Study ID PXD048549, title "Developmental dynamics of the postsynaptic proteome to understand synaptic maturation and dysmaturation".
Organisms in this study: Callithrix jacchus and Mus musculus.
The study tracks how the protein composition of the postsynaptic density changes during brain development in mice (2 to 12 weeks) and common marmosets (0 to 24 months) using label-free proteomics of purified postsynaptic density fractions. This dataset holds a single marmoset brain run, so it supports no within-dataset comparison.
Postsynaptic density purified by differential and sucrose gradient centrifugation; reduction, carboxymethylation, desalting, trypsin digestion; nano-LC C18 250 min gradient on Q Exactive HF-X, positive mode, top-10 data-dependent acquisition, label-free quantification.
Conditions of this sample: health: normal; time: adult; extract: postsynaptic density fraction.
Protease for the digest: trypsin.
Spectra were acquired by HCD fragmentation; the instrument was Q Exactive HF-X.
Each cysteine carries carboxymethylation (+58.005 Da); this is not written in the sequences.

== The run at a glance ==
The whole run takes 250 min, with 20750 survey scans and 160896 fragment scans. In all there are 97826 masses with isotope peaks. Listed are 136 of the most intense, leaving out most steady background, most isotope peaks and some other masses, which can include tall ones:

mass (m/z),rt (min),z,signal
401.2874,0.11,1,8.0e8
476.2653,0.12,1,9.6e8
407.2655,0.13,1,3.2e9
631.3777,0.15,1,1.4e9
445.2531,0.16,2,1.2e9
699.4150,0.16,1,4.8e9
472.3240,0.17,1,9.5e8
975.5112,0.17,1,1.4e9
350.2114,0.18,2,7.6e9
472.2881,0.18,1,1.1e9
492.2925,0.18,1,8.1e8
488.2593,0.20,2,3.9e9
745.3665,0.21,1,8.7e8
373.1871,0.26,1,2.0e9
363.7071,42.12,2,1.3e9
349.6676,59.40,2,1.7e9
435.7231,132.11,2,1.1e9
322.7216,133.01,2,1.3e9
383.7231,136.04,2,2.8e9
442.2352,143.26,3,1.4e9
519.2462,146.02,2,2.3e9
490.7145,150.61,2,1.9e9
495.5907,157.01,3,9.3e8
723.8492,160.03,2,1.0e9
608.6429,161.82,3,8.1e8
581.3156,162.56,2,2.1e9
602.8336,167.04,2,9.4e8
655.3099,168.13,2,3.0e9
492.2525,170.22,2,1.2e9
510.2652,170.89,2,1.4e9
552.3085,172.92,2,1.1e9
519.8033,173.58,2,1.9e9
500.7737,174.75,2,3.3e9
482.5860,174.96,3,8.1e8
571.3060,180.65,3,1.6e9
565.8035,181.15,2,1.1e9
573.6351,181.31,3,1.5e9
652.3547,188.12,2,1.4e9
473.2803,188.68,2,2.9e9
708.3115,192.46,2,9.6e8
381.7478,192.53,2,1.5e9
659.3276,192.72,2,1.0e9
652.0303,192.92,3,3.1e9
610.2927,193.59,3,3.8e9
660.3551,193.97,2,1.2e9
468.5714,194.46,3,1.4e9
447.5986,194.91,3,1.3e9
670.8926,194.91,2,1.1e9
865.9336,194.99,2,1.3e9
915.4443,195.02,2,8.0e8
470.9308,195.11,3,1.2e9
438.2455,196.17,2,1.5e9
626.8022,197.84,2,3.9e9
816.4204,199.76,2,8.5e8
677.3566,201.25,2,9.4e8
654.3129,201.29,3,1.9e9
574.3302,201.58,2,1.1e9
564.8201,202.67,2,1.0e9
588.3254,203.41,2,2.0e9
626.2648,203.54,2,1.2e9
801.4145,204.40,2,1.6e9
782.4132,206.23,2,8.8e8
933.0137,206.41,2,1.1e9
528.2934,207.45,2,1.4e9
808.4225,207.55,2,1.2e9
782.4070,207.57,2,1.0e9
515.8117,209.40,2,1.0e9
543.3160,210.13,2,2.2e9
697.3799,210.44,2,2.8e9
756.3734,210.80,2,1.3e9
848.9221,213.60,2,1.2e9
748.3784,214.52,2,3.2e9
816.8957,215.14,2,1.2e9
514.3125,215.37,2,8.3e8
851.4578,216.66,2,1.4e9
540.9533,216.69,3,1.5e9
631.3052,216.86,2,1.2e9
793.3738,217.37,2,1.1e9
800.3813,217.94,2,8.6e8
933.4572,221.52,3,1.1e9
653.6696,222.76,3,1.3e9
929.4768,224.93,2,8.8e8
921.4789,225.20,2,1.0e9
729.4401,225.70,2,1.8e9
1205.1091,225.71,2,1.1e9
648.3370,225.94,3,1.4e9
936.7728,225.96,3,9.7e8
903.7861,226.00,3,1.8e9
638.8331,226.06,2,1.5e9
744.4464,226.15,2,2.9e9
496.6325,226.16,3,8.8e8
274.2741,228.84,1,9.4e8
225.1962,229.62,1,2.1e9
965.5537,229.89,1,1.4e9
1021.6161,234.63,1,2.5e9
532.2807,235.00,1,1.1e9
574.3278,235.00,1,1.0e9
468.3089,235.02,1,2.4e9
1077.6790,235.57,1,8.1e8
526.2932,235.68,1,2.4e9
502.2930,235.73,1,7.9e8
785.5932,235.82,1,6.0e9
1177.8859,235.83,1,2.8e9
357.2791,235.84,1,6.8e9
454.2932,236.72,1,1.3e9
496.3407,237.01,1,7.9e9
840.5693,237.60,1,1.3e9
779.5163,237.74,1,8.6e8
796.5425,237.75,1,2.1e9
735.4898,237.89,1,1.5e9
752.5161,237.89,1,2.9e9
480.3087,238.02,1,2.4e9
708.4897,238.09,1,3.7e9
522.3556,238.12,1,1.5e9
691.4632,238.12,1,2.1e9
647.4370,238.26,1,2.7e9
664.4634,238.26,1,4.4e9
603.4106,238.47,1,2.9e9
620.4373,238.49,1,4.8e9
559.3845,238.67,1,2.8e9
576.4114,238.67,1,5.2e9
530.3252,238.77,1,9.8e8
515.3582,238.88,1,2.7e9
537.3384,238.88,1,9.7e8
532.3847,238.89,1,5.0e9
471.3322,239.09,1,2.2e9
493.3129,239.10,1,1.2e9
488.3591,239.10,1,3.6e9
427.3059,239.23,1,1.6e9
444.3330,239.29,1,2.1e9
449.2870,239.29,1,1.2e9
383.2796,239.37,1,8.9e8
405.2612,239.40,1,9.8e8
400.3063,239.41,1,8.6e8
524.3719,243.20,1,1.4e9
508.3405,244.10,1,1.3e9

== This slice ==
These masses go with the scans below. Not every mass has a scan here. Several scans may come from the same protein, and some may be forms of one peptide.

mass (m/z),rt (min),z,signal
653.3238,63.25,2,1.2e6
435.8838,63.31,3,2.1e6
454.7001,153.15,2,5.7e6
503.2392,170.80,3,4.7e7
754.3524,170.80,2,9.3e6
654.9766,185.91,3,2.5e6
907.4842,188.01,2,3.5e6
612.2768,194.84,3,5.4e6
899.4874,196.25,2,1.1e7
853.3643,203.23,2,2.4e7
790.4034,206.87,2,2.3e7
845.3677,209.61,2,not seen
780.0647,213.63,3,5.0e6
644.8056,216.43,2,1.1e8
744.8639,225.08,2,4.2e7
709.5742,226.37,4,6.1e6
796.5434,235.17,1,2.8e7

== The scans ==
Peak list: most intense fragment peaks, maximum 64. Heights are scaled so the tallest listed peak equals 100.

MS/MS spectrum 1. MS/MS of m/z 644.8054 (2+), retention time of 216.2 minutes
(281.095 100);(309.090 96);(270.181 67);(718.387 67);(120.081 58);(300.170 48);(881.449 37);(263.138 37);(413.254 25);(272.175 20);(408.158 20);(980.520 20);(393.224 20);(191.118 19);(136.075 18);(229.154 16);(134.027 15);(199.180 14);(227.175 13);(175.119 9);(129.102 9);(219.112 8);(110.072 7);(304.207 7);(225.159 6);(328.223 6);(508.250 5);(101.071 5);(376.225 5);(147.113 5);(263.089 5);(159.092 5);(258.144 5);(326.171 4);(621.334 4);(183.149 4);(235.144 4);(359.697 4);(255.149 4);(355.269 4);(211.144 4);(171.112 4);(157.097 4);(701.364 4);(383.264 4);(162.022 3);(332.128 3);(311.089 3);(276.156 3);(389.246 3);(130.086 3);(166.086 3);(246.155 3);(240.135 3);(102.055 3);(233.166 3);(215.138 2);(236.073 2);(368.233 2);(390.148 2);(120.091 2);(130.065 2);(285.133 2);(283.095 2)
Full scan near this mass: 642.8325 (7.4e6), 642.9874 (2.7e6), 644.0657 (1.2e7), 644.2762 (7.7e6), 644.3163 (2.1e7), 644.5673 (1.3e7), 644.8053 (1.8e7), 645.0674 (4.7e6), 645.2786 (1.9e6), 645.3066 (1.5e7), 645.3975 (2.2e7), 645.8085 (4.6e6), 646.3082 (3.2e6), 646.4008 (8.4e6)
Sequence: CFVYPLDFAR (confidence 0.99)
Protein: ADP/ATP translocase 2 (Slc25a5, P51881, Mus musculus) (or a close relative)
Fragment assignments: y1 175.12 | y2 246.16 | y3 393.22 | y4 508.25 | y5 621.33 | y6 718.39 | y6++ 359.70 | y7 881.45 | y8 980.52 | b2 309.09 | b3 408.16 | y6-NH3 701.36 | b3-H2O 390.15 | a1 134.03 | a2 281.10 | internal PL-CO 183.15 | internal FA-CO 191.12 | internal PL 211.14 | internal FA 219.11 | internal VY-CO 235.14 | internal VY 263.14 | internal PLD 326.17 | Imm-F 120.08 | Imm-Y 136.08

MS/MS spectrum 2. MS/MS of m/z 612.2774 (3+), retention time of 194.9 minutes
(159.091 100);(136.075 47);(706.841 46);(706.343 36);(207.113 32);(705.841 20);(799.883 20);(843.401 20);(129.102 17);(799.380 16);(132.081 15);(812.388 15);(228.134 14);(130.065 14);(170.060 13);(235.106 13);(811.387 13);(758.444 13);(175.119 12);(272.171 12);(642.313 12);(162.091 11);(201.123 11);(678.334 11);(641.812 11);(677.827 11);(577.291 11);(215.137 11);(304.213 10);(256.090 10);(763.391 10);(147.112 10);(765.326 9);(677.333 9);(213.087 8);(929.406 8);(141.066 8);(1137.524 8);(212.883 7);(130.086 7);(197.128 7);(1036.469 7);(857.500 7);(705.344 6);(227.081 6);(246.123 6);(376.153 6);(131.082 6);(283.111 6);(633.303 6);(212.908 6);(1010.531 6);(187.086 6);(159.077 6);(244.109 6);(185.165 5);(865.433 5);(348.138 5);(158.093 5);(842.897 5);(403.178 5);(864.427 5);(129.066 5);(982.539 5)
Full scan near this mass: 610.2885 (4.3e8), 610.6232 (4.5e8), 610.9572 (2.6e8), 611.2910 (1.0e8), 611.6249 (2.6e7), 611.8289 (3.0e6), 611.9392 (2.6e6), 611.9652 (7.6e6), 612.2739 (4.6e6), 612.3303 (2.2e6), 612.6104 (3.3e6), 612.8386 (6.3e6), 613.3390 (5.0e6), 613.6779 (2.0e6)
Sequence: GTDIM(+15.99)YTGTLDCWRK with an M+1 precursor (confidence 0.65); or other (confidence 0.35)
Protein: ADP/ATP translocase 2 (Slc25a5, P51881, Mus musculus), if the peptide is right
Fragment assignments: y1 147.11 | y5 765.33 | y8 1036.47 | y9 1137.52 | b2 159.08 | y1-H2O 129.10 | y1-NH3 130.09 | b2-H2O 141.07 | b3-H2O 256.09 | a2 131.08 | internal DIM(+15.99) 376.15 | Imm-Y 136.08 | Imm-W 159.09

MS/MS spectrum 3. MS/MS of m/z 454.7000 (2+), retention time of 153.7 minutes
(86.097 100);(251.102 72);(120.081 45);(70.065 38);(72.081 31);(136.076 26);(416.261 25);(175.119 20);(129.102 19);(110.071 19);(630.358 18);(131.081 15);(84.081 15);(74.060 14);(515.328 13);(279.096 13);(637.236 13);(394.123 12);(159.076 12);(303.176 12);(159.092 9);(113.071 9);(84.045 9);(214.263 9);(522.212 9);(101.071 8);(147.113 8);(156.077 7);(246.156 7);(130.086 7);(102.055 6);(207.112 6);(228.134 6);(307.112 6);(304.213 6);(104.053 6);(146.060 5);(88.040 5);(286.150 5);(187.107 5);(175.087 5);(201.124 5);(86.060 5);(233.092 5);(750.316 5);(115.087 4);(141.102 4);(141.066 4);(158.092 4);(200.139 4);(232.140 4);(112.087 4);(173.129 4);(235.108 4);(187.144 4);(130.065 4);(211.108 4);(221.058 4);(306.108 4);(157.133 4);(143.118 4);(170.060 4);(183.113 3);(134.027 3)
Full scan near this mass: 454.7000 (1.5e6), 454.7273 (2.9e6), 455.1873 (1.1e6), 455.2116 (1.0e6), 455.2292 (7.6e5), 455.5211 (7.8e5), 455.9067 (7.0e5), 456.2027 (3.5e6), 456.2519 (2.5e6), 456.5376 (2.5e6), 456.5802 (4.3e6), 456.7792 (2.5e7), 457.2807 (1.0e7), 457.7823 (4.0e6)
Sequence: GTLDCWR (confidence 0.50); or GTIDCWR (confidence 0.50)
Protein: ADP/ATP translocase 2 (Slc25a5, P51881, Mus musculus) (or a close relative)
Fragment assignments for the first candidate: y1 175.12 | y3 522.21 | y4 637.24 | y5 750.32 | b2 159.08 | y1-NH3 158.09 | b2-H2O 141.07 | a2 131.08 | Imm-T 74.06 | Imm-L/I 86.10 | Imm-D 88.04 | Imm-R-NH3 112.09 | Imm-W 159.09
Probable co-eluting peptide: DYDVLAGR, 2+, precursor 454.73. Ions: y2 232.14 | b2 279.10 | y3 303.18 | b3 394.12 | y4 416.26 | y5 515.33 | y6 630.36

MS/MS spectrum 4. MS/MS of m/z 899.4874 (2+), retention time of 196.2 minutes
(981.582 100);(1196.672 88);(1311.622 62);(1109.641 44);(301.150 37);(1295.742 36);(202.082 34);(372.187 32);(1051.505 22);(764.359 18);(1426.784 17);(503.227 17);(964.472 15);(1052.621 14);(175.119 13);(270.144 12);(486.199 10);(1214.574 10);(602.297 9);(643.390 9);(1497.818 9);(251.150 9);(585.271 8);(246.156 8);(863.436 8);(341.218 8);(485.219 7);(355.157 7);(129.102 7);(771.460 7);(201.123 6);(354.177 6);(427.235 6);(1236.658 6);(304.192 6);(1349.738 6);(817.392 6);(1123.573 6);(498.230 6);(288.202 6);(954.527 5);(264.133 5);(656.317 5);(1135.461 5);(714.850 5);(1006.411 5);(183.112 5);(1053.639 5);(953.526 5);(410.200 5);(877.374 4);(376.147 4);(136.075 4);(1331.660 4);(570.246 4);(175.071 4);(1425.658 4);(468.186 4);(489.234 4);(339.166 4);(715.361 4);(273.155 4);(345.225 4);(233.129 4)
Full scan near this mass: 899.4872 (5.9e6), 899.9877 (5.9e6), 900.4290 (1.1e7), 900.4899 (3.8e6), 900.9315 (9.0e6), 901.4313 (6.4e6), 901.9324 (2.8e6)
Sequence: SNVAMVSGAPIQGQLVAR (confidence 0.99)
Protein: Syndecan binding protein (SDCBP, U3EWW9)
Fragment assignments: y1 175.12 | y2 246.16 | y3 345.23 | y6 643.39 | y9 981.58 | y10 1052.62 | y11 1109.64 | y12 1196.67 | y13 1295.74 | y14 1426.78 | y15 1497.82 | b2 202.08 | b3 301.15 | b4 372.19 | b5 503.23 | b6 602.30 | b9 817.39 | b4-H2O 354.18 | b4-NH3 355.16 | b5-H2O 485.22 | b5-NH3 486.20 | b6-NH3 585.27 | a3 273.16 | internal QLV 341.22

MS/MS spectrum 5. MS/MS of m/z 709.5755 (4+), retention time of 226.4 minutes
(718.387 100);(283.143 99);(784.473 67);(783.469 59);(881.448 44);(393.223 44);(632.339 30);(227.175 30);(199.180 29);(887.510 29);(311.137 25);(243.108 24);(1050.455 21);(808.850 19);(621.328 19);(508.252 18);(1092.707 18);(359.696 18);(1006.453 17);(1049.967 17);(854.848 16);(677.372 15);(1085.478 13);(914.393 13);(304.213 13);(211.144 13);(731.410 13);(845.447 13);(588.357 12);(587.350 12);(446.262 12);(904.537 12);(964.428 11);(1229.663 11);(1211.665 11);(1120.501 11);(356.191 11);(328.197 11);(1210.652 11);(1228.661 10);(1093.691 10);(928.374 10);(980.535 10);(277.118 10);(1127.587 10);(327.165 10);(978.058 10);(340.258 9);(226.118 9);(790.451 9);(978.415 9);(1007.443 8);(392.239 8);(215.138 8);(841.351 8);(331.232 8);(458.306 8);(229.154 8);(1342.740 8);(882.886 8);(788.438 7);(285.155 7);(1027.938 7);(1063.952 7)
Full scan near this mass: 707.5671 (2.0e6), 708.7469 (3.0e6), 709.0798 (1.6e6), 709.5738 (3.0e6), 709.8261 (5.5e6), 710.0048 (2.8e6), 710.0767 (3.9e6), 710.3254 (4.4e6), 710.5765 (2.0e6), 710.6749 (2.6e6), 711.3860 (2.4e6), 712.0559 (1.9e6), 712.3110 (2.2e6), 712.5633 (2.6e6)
Sequence: unassigned

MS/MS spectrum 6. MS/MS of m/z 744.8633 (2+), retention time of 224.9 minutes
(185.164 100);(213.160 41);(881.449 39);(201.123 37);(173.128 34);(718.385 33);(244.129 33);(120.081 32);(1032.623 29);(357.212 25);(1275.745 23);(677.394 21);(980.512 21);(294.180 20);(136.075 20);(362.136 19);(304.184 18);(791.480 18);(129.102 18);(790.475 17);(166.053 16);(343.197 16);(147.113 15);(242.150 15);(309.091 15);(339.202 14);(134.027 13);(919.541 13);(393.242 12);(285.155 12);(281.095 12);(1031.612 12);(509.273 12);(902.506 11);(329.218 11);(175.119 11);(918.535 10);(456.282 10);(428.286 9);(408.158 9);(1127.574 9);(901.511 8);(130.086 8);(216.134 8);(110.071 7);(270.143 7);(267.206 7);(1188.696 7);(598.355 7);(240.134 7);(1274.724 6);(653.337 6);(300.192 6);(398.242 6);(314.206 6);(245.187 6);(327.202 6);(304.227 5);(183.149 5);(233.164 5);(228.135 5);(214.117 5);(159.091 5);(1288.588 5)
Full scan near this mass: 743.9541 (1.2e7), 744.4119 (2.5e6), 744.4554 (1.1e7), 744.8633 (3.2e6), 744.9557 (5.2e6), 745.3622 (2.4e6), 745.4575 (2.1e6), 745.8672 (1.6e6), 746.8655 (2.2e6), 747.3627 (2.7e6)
Relative to scan 1, this peptide measures about 200.12 Da heavier. Recurring here: scan 1's y1, y6, y7 and y8.
Sequence: SLCFVYPLDFAR (confidence 0.99)
Protein: ADP/ATP translocase 2 (Slc25a5, P51881, Mus musculus) (or a close relative)
Fragment assignments: y1 175.12 | y6 718.39 | y7 881.45 | y8 980.51 | y9 1127.57 | y10 1288.59 | b2 201.12 | b3 362.14 | a2 173.13 | internal CFV 408.16 | Imm-F 120.08 | Imm-Y 136.08

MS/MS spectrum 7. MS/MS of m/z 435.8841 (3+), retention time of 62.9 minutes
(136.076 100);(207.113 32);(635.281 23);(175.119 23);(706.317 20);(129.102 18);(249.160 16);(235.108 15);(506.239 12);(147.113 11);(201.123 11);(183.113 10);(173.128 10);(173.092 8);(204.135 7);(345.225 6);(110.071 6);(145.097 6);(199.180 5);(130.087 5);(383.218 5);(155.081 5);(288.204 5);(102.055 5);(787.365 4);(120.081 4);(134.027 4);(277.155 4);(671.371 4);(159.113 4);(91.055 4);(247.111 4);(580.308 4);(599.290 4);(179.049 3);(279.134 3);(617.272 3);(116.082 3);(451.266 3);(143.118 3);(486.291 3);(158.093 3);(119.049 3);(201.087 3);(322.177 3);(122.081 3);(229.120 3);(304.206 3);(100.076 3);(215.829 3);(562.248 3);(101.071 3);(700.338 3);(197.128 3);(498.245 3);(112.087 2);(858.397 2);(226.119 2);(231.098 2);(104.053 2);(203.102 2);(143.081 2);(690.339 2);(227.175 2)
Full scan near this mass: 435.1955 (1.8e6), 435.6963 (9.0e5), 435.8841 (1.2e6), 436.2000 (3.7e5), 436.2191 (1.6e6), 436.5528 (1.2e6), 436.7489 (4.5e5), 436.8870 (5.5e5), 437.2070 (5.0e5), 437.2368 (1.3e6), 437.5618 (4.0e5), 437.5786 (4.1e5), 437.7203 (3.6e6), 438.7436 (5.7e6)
Sequence: EVILCKDQDGK (confidence 0.90)
Protein: Syndecan binding protein (SDCBP, U3EWW9)
Fragment assignments: y1 147.11 | y2 204.14 | y5 562.25 | y6 690.34 | b2 229.12 | y1-H2O 129.10 | y1-NH3 130.09 | a1 102.06 | a2 201.12 | Imm-Q 101.07
Probable co-eluting peptide: YAECGLR, 2+, precursor 435.20. Ions: y1 175.12 | b2 235.11 | y2 288.20 | y3 345.23 | y4 506.24 | y5 635.28 | y6 706.32

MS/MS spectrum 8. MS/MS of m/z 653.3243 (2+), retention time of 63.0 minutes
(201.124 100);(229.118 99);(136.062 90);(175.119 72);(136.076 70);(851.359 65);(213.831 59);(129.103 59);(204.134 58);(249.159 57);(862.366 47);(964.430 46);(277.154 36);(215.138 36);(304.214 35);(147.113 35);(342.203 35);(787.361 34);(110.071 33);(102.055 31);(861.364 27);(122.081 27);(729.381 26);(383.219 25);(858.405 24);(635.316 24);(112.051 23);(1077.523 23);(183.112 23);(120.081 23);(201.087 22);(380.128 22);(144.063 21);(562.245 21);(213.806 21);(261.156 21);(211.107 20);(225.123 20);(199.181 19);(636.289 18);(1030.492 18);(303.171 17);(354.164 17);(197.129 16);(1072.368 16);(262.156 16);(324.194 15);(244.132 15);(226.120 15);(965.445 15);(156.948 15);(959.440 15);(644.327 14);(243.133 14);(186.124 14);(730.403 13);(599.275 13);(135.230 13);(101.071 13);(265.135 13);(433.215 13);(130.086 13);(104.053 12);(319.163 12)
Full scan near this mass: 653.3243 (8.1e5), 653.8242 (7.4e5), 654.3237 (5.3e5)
The same neutral mass as scan 7, at another charge and at about the same time. The peaks in common include that scan's b2, y1, y2 and y5.
Sequence: EVILCKDQDGK (confidence 0.99)
Protein: Syndecan binding protein (SDCBP, U3EWW9)
Fragment assignments: y1 147.11 | y2 204.13 | y3 319.16 | y5 562.25 | y7 851.36 | y8 964.43 | y9 1077.52 | b2 229.12 | b3 342.20 | y1-H2O 129.10 | y1-NH3 130.09 | y2-H2O 186.12 | b2-H2O 211.11 | b3-H2O 324.19 | a1 102.06 | a2 201.12 | Imm-Q 101.07

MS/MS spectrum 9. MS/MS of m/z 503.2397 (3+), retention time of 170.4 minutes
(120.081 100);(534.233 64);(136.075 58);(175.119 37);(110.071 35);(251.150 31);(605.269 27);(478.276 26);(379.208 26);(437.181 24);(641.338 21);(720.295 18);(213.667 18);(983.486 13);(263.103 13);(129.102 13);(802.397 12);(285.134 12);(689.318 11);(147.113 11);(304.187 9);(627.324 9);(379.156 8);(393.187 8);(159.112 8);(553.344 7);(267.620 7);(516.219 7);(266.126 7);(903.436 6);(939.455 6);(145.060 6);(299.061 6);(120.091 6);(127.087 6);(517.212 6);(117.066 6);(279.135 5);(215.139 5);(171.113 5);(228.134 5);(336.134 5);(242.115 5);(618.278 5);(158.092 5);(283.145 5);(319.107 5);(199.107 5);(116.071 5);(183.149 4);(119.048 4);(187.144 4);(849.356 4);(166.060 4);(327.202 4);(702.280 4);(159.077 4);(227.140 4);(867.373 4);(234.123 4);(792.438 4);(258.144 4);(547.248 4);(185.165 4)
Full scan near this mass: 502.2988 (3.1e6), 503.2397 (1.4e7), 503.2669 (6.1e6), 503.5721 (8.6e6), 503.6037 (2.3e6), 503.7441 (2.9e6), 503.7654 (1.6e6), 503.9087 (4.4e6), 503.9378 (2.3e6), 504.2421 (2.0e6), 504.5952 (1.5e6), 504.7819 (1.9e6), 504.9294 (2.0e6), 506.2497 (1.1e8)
Sequence: LHQVYFDAPTCR (confidence 0.99)
Protein: Synaptophysin (CACNA1F, A0A5F4VXR5)
Fragment assignments: y1 175.12 | y2 336.13 | y3 437.18 | y4 534.23 | y4++ 267.62 | y5 605.27 | y6 720.30 | y7 867.37 | b2 251.15 | b3 379.21 | b4 478.28 | b5 641.34 | b7 903.44 | y1-NH3 158.09 | y2-NH3 319.11 | y4-H2O 516.22 | y4-NH3 517.21 | y6-H2O 702.28 | y7-H2O 849.36 | internal PT-CO 171.11 | internal PT 199.11 | internal QV 228.13 | internal FD 263.10 | internal HQ 266.13 | Imm-H 110.07 | Imm-F 120.08 | Imm-Y 136.08

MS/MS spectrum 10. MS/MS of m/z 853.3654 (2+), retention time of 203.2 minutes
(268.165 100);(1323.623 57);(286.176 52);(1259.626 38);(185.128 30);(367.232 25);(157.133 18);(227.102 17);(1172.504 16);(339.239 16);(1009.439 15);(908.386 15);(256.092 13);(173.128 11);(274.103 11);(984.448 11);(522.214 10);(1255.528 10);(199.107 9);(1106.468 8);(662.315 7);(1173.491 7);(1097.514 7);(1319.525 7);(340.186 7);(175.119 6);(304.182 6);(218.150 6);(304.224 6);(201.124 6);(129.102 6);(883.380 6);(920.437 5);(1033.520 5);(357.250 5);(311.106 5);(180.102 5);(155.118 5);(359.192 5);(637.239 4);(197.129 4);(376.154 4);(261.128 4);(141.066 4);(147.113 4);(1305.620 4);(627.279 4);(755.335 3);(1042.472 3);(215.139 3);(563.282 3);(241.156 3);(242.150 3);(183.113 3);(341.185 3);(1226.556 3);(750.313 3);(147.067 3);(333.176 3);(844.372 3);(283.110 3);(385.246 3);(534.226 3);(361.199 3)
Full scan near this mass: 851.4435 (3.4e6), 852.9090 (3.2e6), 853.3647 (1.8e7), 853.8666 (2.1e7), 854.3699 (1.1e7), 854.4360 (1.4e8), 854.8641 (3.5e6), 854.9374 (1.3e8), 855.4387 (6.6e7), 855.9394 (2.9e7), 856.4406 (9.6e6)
Sequence: GTDIM(+15.99)YTGTLDCWR (confidence 0.99)
Protein: ADP/ATP translocase 2 (Slc25a5, P51881, Mus musculus)
Fragment assignments: y1 175.12 | y2 361.20 | y3 522.21 | y4 637.24 | y5 750.31 | y7 908.39 | y8 1009.44 | y9 1172.50 | y10 1319.53 | b3 274.10 | b5 534.23 | b2-H2O 141.07 | b3-H2O 256.09

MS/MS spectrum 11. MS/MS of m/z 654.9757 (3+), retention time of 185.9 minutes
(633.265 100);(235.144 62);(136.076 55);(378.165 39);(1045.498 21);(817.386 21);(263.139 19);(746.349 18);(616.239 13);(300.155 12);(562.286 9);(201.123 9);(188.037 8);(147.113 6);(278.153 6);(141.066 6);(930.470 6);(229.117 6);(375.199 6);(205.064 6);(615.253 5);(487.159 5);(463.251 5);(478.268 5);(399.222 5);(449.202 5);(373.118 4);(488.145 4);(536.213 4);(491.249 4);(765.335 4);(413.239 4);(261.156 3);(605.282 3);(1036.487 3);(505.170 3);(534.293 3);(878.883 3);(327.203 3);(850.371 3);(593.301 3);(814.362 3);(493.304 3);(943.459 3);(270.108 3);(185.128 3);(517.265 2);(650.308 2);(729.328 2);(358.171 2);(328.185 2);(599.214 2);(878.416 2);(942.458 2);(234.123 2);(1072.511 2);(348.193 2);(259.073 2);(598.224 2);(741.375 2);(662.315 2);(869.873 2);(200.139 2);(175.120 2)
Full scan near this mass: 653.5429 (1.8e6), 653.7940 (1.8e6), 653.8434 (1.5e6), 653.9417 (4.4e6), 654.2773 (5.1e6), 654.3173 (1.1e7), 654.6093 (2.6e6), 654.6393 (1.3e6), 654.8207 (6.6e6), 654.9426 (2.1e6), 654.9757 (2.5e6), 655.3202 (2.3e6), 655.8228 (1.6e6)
Sequence: KGTDIM(+15.99)YTGTLDCWRK with an M+1 precursor (confidence 0.60); or other (confidence 0.40)
Protein: ADP/ATP translocase 2 (Slc25a5, P51881, Mus musculus), if the peptide is right
Fragment assignments: y1 147.11 | y4 650.31 | y5 765.34 | y6 878.42 | y8 1036.49 | b6 662.32 | Imm-Y 136.08

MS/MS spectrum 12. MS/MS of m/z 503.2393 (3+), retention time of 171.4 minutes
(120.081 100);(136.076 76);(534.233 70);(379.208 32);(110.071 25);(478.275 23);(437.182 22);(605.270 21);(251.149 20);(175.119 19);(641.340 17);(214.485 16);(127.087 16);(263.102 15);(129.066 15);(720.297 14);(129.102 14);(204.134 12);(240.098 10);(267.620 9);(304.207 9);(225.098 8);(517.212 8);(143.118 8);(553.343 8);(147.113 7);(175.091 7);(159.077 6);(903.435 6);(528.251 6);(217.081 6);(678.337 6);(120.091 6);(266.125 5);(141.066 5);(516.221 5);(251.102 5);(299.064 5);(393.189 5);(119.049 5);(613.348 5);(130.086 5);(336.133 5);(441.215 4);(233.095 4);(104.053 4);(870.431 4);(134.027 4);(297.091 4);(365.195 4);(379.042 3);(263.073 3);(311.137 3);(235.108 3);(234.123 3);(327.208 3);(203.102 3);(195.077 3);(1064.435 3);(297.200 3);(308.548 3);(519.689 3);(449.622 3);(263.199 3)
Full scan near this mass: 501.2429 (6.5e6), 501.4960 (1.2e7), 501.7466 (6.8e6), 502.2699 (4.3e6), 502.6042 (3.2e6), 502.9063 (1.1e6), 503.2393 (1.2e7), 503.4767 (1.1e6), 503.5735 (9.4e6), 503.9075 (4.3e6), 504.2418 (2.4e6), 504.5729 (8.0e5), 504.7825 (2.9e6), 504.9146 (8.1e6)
Same precursor as scan 9. Shared peaks include that scan's b7, y1, y2, y3, y4, y4++, y5 and y6.
Sequence: LHQVYFDAPTCR (confidence 0.99)
Protein: Synaptophysin (CACNA1F, A0A5F4VXR5)
Fragment assignments: y1 175.12 | y2 336.13 | y3 437.18 | y4 534.23 | y4++ 267.62 | y5 605.27 | y6 720.30 | b2 251.15 | b3 379.21 | b4 478.28 | b5 641.34 | b7 903.44 | y4-H2O 516.22 | a5 613.35 | internal FD-CO 235.11 | internal FD 263.10 | internal HQ 266.13 | internal YF 311.14 | internal HQV 365.20 | Imm-H 110.07 | Imm-F 120.08 | Imm-Y 136.08

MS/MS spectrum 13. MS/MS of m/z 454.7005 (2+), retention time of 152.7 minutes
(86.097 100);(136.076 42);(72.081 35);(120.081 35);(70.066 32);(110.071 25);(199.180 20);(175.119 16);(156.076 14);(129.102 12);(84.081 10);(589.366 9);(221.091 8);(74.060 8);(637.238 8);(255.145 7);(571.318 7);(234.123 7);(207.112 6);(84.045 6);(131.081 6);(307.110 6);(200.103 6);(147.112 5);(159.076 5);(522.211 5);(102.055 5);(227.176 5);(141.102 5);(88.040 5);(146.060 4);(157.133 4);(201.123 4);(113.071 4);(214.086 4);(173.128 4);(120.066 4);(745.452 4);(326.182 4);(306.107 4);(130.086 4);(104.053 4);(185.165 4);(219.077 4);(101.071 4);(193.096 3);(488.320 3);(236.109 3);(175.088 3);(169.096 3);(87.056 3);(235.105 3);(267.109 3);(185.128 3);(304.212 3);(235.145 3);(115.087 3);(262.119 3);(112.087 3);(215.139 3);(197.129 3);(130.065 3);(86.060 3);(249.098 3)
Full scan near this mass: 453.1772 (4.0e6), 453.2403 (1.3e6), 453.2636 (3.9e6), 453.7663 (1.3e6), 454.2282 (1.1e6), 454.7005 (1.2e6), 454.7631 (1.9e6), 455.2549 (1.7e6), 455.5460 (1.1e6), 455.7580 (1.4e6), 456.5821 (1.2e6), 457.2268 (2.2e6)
Sequence: GTLDCWR (confidence 0.45); or GTIDCWR (confidence 0.45)
Protein: ADP/ATP translocase 2 (Slc25a5, P51881, Mus musculus) (or a close relative)
Fragment assignments for the first candidate: y1 175.12 | y3 522.21 | y4 637.24 | b2 159.08 | a2 131.08 | Imm-T 74.06 | Imm-L/I 86.10 | Imm-D 88.04 | Imm-R-NH3 112.09

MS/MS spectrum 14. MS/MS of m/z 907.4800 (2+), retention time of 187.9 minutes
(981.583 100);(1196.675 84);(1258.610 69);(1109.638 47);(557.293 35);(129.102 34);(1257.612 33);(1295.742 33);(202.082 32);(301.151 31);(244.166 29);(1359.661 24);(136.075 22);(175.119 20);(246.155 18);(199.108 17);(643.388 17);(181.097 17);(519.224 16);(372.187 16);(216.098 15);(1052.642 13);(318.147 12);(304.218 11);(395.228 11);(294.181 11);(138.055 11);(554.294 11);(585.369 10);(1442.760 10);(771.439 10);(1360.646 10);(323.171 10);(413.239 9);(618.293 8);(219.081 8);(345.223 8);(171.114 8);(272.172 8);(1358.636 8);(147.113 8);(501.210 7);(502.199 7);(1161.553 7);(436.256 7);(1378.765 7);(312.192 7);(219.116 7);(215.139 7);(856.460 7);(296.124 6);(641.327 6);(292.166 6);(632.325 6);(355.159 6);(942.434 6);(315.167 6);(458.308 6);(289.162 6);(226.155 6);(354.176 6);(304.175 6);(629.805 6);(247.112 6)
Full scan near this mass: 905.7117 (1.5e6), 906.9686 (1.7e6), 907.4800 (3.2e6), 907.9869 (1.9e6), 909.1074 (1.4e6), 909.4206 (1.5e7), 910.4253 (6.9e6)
Compared with scan 4, this peptide measures about 15.99 Da heavier. Recurring here: scan 4's y1, y2, y3, y6, y9, y11, y12 and y13. Moved by the same mass: scan 4's b5 to 519.22, b6 to 618.29, y14 to 1442.76.
Sequence: SNVAM(+15.99)VSGAPIQGQLVAR (confidence 0.99)
Protein: Syndecan binding protein (SDCBP, U3EWW9)
Fragment assignments: y1 175.12 | y2 246.16 | y3 345.22 | y4 458.31 | y6 643.39 | y7 771.44 | y9 981.58 | y11 1109.64 | y12 1196.68 | y13 1295.74 | y14 1442.76 | b2 202.08 | b3 301.15 | b4 372.19 | b5 519.22 | b6 618.29 | b4-H2O 354.18 | b4-NH3 355.16 | b5-H2O 501.21 | b5-NH3 502.20 | b6-CH4SO 554.29 | b7-CH4SO 641.33 | internal VA 171.11 | internal SGA 216.10 | internal AM(+15.99) 219.08 | internal M(+15.99)V-CO 219.12 | internal M(+15.99)V 247.11 | internal VSGA 315.17 | internal VAM(+15.99) 318.15

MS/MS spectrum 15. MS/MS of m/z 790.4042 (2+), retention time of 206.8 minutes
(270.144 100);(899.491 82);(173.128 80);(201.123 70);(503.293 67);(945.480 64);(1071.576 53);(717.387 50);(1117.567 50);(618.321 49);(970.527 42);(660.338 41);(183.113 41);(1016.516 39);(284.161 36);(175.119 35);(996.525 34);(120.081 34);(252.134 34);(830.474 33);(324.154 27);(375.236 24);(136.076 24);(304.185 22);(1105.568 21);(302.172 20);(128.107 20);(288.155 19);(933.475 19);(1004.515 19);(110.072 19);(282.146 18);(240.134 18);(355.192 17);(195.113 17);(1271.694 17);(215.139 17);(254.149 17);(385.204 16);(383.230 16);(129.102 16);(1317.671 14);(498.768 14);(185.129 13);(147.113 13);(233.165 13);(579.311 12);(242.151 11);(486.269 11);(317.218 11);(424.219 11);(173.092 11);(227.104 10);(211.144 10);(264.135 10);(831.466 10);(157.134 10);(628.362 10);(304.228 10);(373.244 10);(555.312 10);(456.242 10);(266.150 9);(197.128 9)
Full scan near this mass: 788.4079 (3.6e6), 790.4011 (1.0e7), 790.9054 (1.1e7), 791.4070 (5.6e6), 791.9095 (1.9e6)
Sequence: unidentified

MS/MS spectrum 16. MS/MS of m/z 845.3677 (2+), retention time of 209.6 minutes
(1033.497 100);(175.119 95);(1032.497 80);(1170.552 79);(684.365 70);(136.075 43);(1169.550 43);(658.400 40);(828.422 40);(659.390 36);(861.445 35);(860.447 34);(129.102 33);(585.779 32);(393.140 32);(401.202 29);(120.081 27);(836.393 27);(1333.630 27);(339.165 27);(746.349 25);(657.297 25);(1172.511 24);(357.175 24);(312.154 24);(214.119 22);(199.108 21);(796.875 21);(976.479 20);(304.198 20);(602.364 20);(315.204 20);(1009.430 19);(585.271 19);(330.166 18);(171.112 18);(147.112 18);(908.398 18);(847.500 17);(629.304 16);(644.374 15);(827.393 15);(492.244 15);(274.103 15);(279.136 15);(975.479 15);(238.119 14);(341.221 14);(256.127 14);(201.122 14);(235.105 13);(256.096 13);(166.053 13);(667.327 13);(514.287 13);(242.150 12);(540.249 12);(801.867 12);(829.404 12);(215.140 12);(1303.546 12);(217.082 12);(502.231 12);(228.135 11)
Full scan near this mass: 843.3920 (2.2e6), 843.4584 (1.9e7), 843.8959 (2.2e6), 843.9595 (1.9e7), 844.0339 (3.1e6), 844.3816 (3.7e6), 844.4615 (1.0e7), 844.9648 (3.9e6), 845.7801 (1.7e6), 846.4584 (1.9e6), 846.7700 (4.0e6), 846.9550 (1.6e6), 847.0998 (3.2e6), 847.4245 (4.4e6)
Compared with scan 10, the neutral mass is about 16.00 Da lighter. Recurring here: that scan's b3, y1, y7, y8 and y9. Moved by the same mass: that scan's y10 to 1303.55.
Sequence: GTDIMYTGTLDCWR (confidence 0.90)
Protein: ADP/ATP translocase 2 (Slc25a5, P51881, Mus musculus)
Fragment assignments: y1 175.12 | y7 908.40 | y8 1009.43 | y9 1172.51 | y10 1303.55 | b3 274.10 | b3-H2O 256.10 | Imm-Y 136.08
Probable co-eluting peptide: DTIALLCKPEPELNAAIPSANPAK, 3+, precursor 845.44. Ions: y1 147.11 | b2 217.08 | y3 315.20 | b3 330.17 | b4 401.20 | b5 514.29 | y7 684.37

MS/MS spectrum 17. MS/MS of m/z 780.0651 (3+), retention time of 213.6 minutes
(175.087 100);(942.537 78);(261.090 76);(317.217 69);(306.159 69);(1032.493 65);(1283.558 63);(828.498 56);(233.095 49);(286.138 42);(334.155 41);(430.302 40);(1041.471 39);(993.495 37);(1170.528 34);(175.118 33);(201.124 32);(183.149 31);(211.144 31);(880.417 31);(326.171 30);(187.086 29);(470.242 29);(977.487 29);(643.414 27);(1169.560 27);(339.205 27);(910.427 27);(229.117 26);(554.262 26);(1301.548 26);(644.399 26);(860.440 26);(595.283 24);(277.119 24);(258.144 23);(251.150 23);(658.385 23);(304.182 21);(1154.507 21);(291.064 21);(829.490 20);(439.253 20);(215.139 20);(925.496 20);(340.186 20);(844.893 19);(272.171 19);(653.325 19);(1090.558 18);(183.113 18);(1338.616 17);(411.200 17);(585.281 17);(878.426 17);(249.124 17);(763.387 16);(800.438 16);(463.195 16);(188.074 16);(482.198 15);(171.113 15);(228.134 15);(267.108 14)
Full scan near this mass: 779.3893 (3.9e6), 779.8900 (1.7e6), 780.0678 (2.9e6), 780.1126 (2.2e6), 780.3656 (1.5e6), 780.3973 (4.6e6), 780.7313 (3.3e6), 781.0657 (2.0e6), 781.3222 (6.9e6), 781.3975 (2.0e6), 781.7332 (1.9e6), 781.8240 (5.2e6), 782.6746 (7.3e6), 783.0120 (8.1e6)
Sequence: N(+0.98)GLLTEHNICEINGQNVIGLK (confidence 0.98)
Protein: Syndecan binding protein (SDCBP, U3EWW9)
Fragment assignments: y3 317.22 | y4 430.30 | y6 643.41 | y8 828.50 | y9 942.54 | b3 286.14 | b8 880.42 | b9 993.50 | b10 1154.51 | b11 1283.56 | y9-NH3 925.50 | a3 258.14 | internal TEHN 482.20

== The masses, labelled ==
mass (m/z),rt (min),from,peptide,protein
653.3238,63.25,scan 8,EVILCKDQDGK,SDCBP
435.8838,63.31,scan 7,EVILCKDQDGK,SDCBP
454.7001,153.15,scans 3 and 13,GTLDCWR (I or L uncertain),Slc25a5 (or a close relative)
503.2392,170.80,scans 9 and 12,LHQVYFDAPTCR,CACNA1F
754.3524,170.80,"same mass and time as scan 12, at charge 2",LHQVYFDAPTCR,CACNA1F
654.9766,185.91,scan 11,KGTDIM(+15.99)YTGTLDCWRK with an M+1 precursor (uncertain),"Slc25a5, if the peptide is right"
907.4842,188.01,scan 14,SNVAM(+15.99)VSGAPIQGQLVAR,SDCBP
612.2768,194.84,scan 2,GTDIM(+15.99)YTGTLDCWRK with an M+1 precursor (uncertain),"Slc25a5, if the peptide is right"
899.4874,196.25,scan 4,SNVAMVSGAPIQGQLVAR,SDCBP
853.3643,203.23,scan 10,GTDIM(+15.99)YTGTLDCWR,Slc25a5
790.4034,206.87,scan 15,unlabelled,-
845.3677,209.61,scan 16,GTDIMYTGTLDCWR,Slc25a5
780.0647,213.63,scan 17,N(+0.98)GLLTEHNICEINGQNVIGLK,SDCBP
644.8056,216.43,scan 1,CFVYPLDFAR,Slc25a5 (or a close relative)
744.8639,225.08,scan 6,SLCFVYPLDFAR,Slc25a5 (or a close relative)
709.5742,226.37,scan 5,unlabelled,-
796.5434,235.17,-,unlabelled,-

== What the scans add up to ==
- Scans 1, 3, 6, 10, 13 and 16: 4 peptides of ADP/ATP translocase 2 (Slc25a5, P51881, Mus musculus). These scans cover residues 127-138 and 246-259 of its 298 residues. 3 of the peptides could also come from a close relative. Scans 2 and 11 may belong here too.
- Scans 4, 7, 8, 14 and 17: 3 peptides of Syndecan binding protein (SDCBP, U3EWW9). These scans cover residues 68-85, 114-124 and 230-250 of its 298 residues.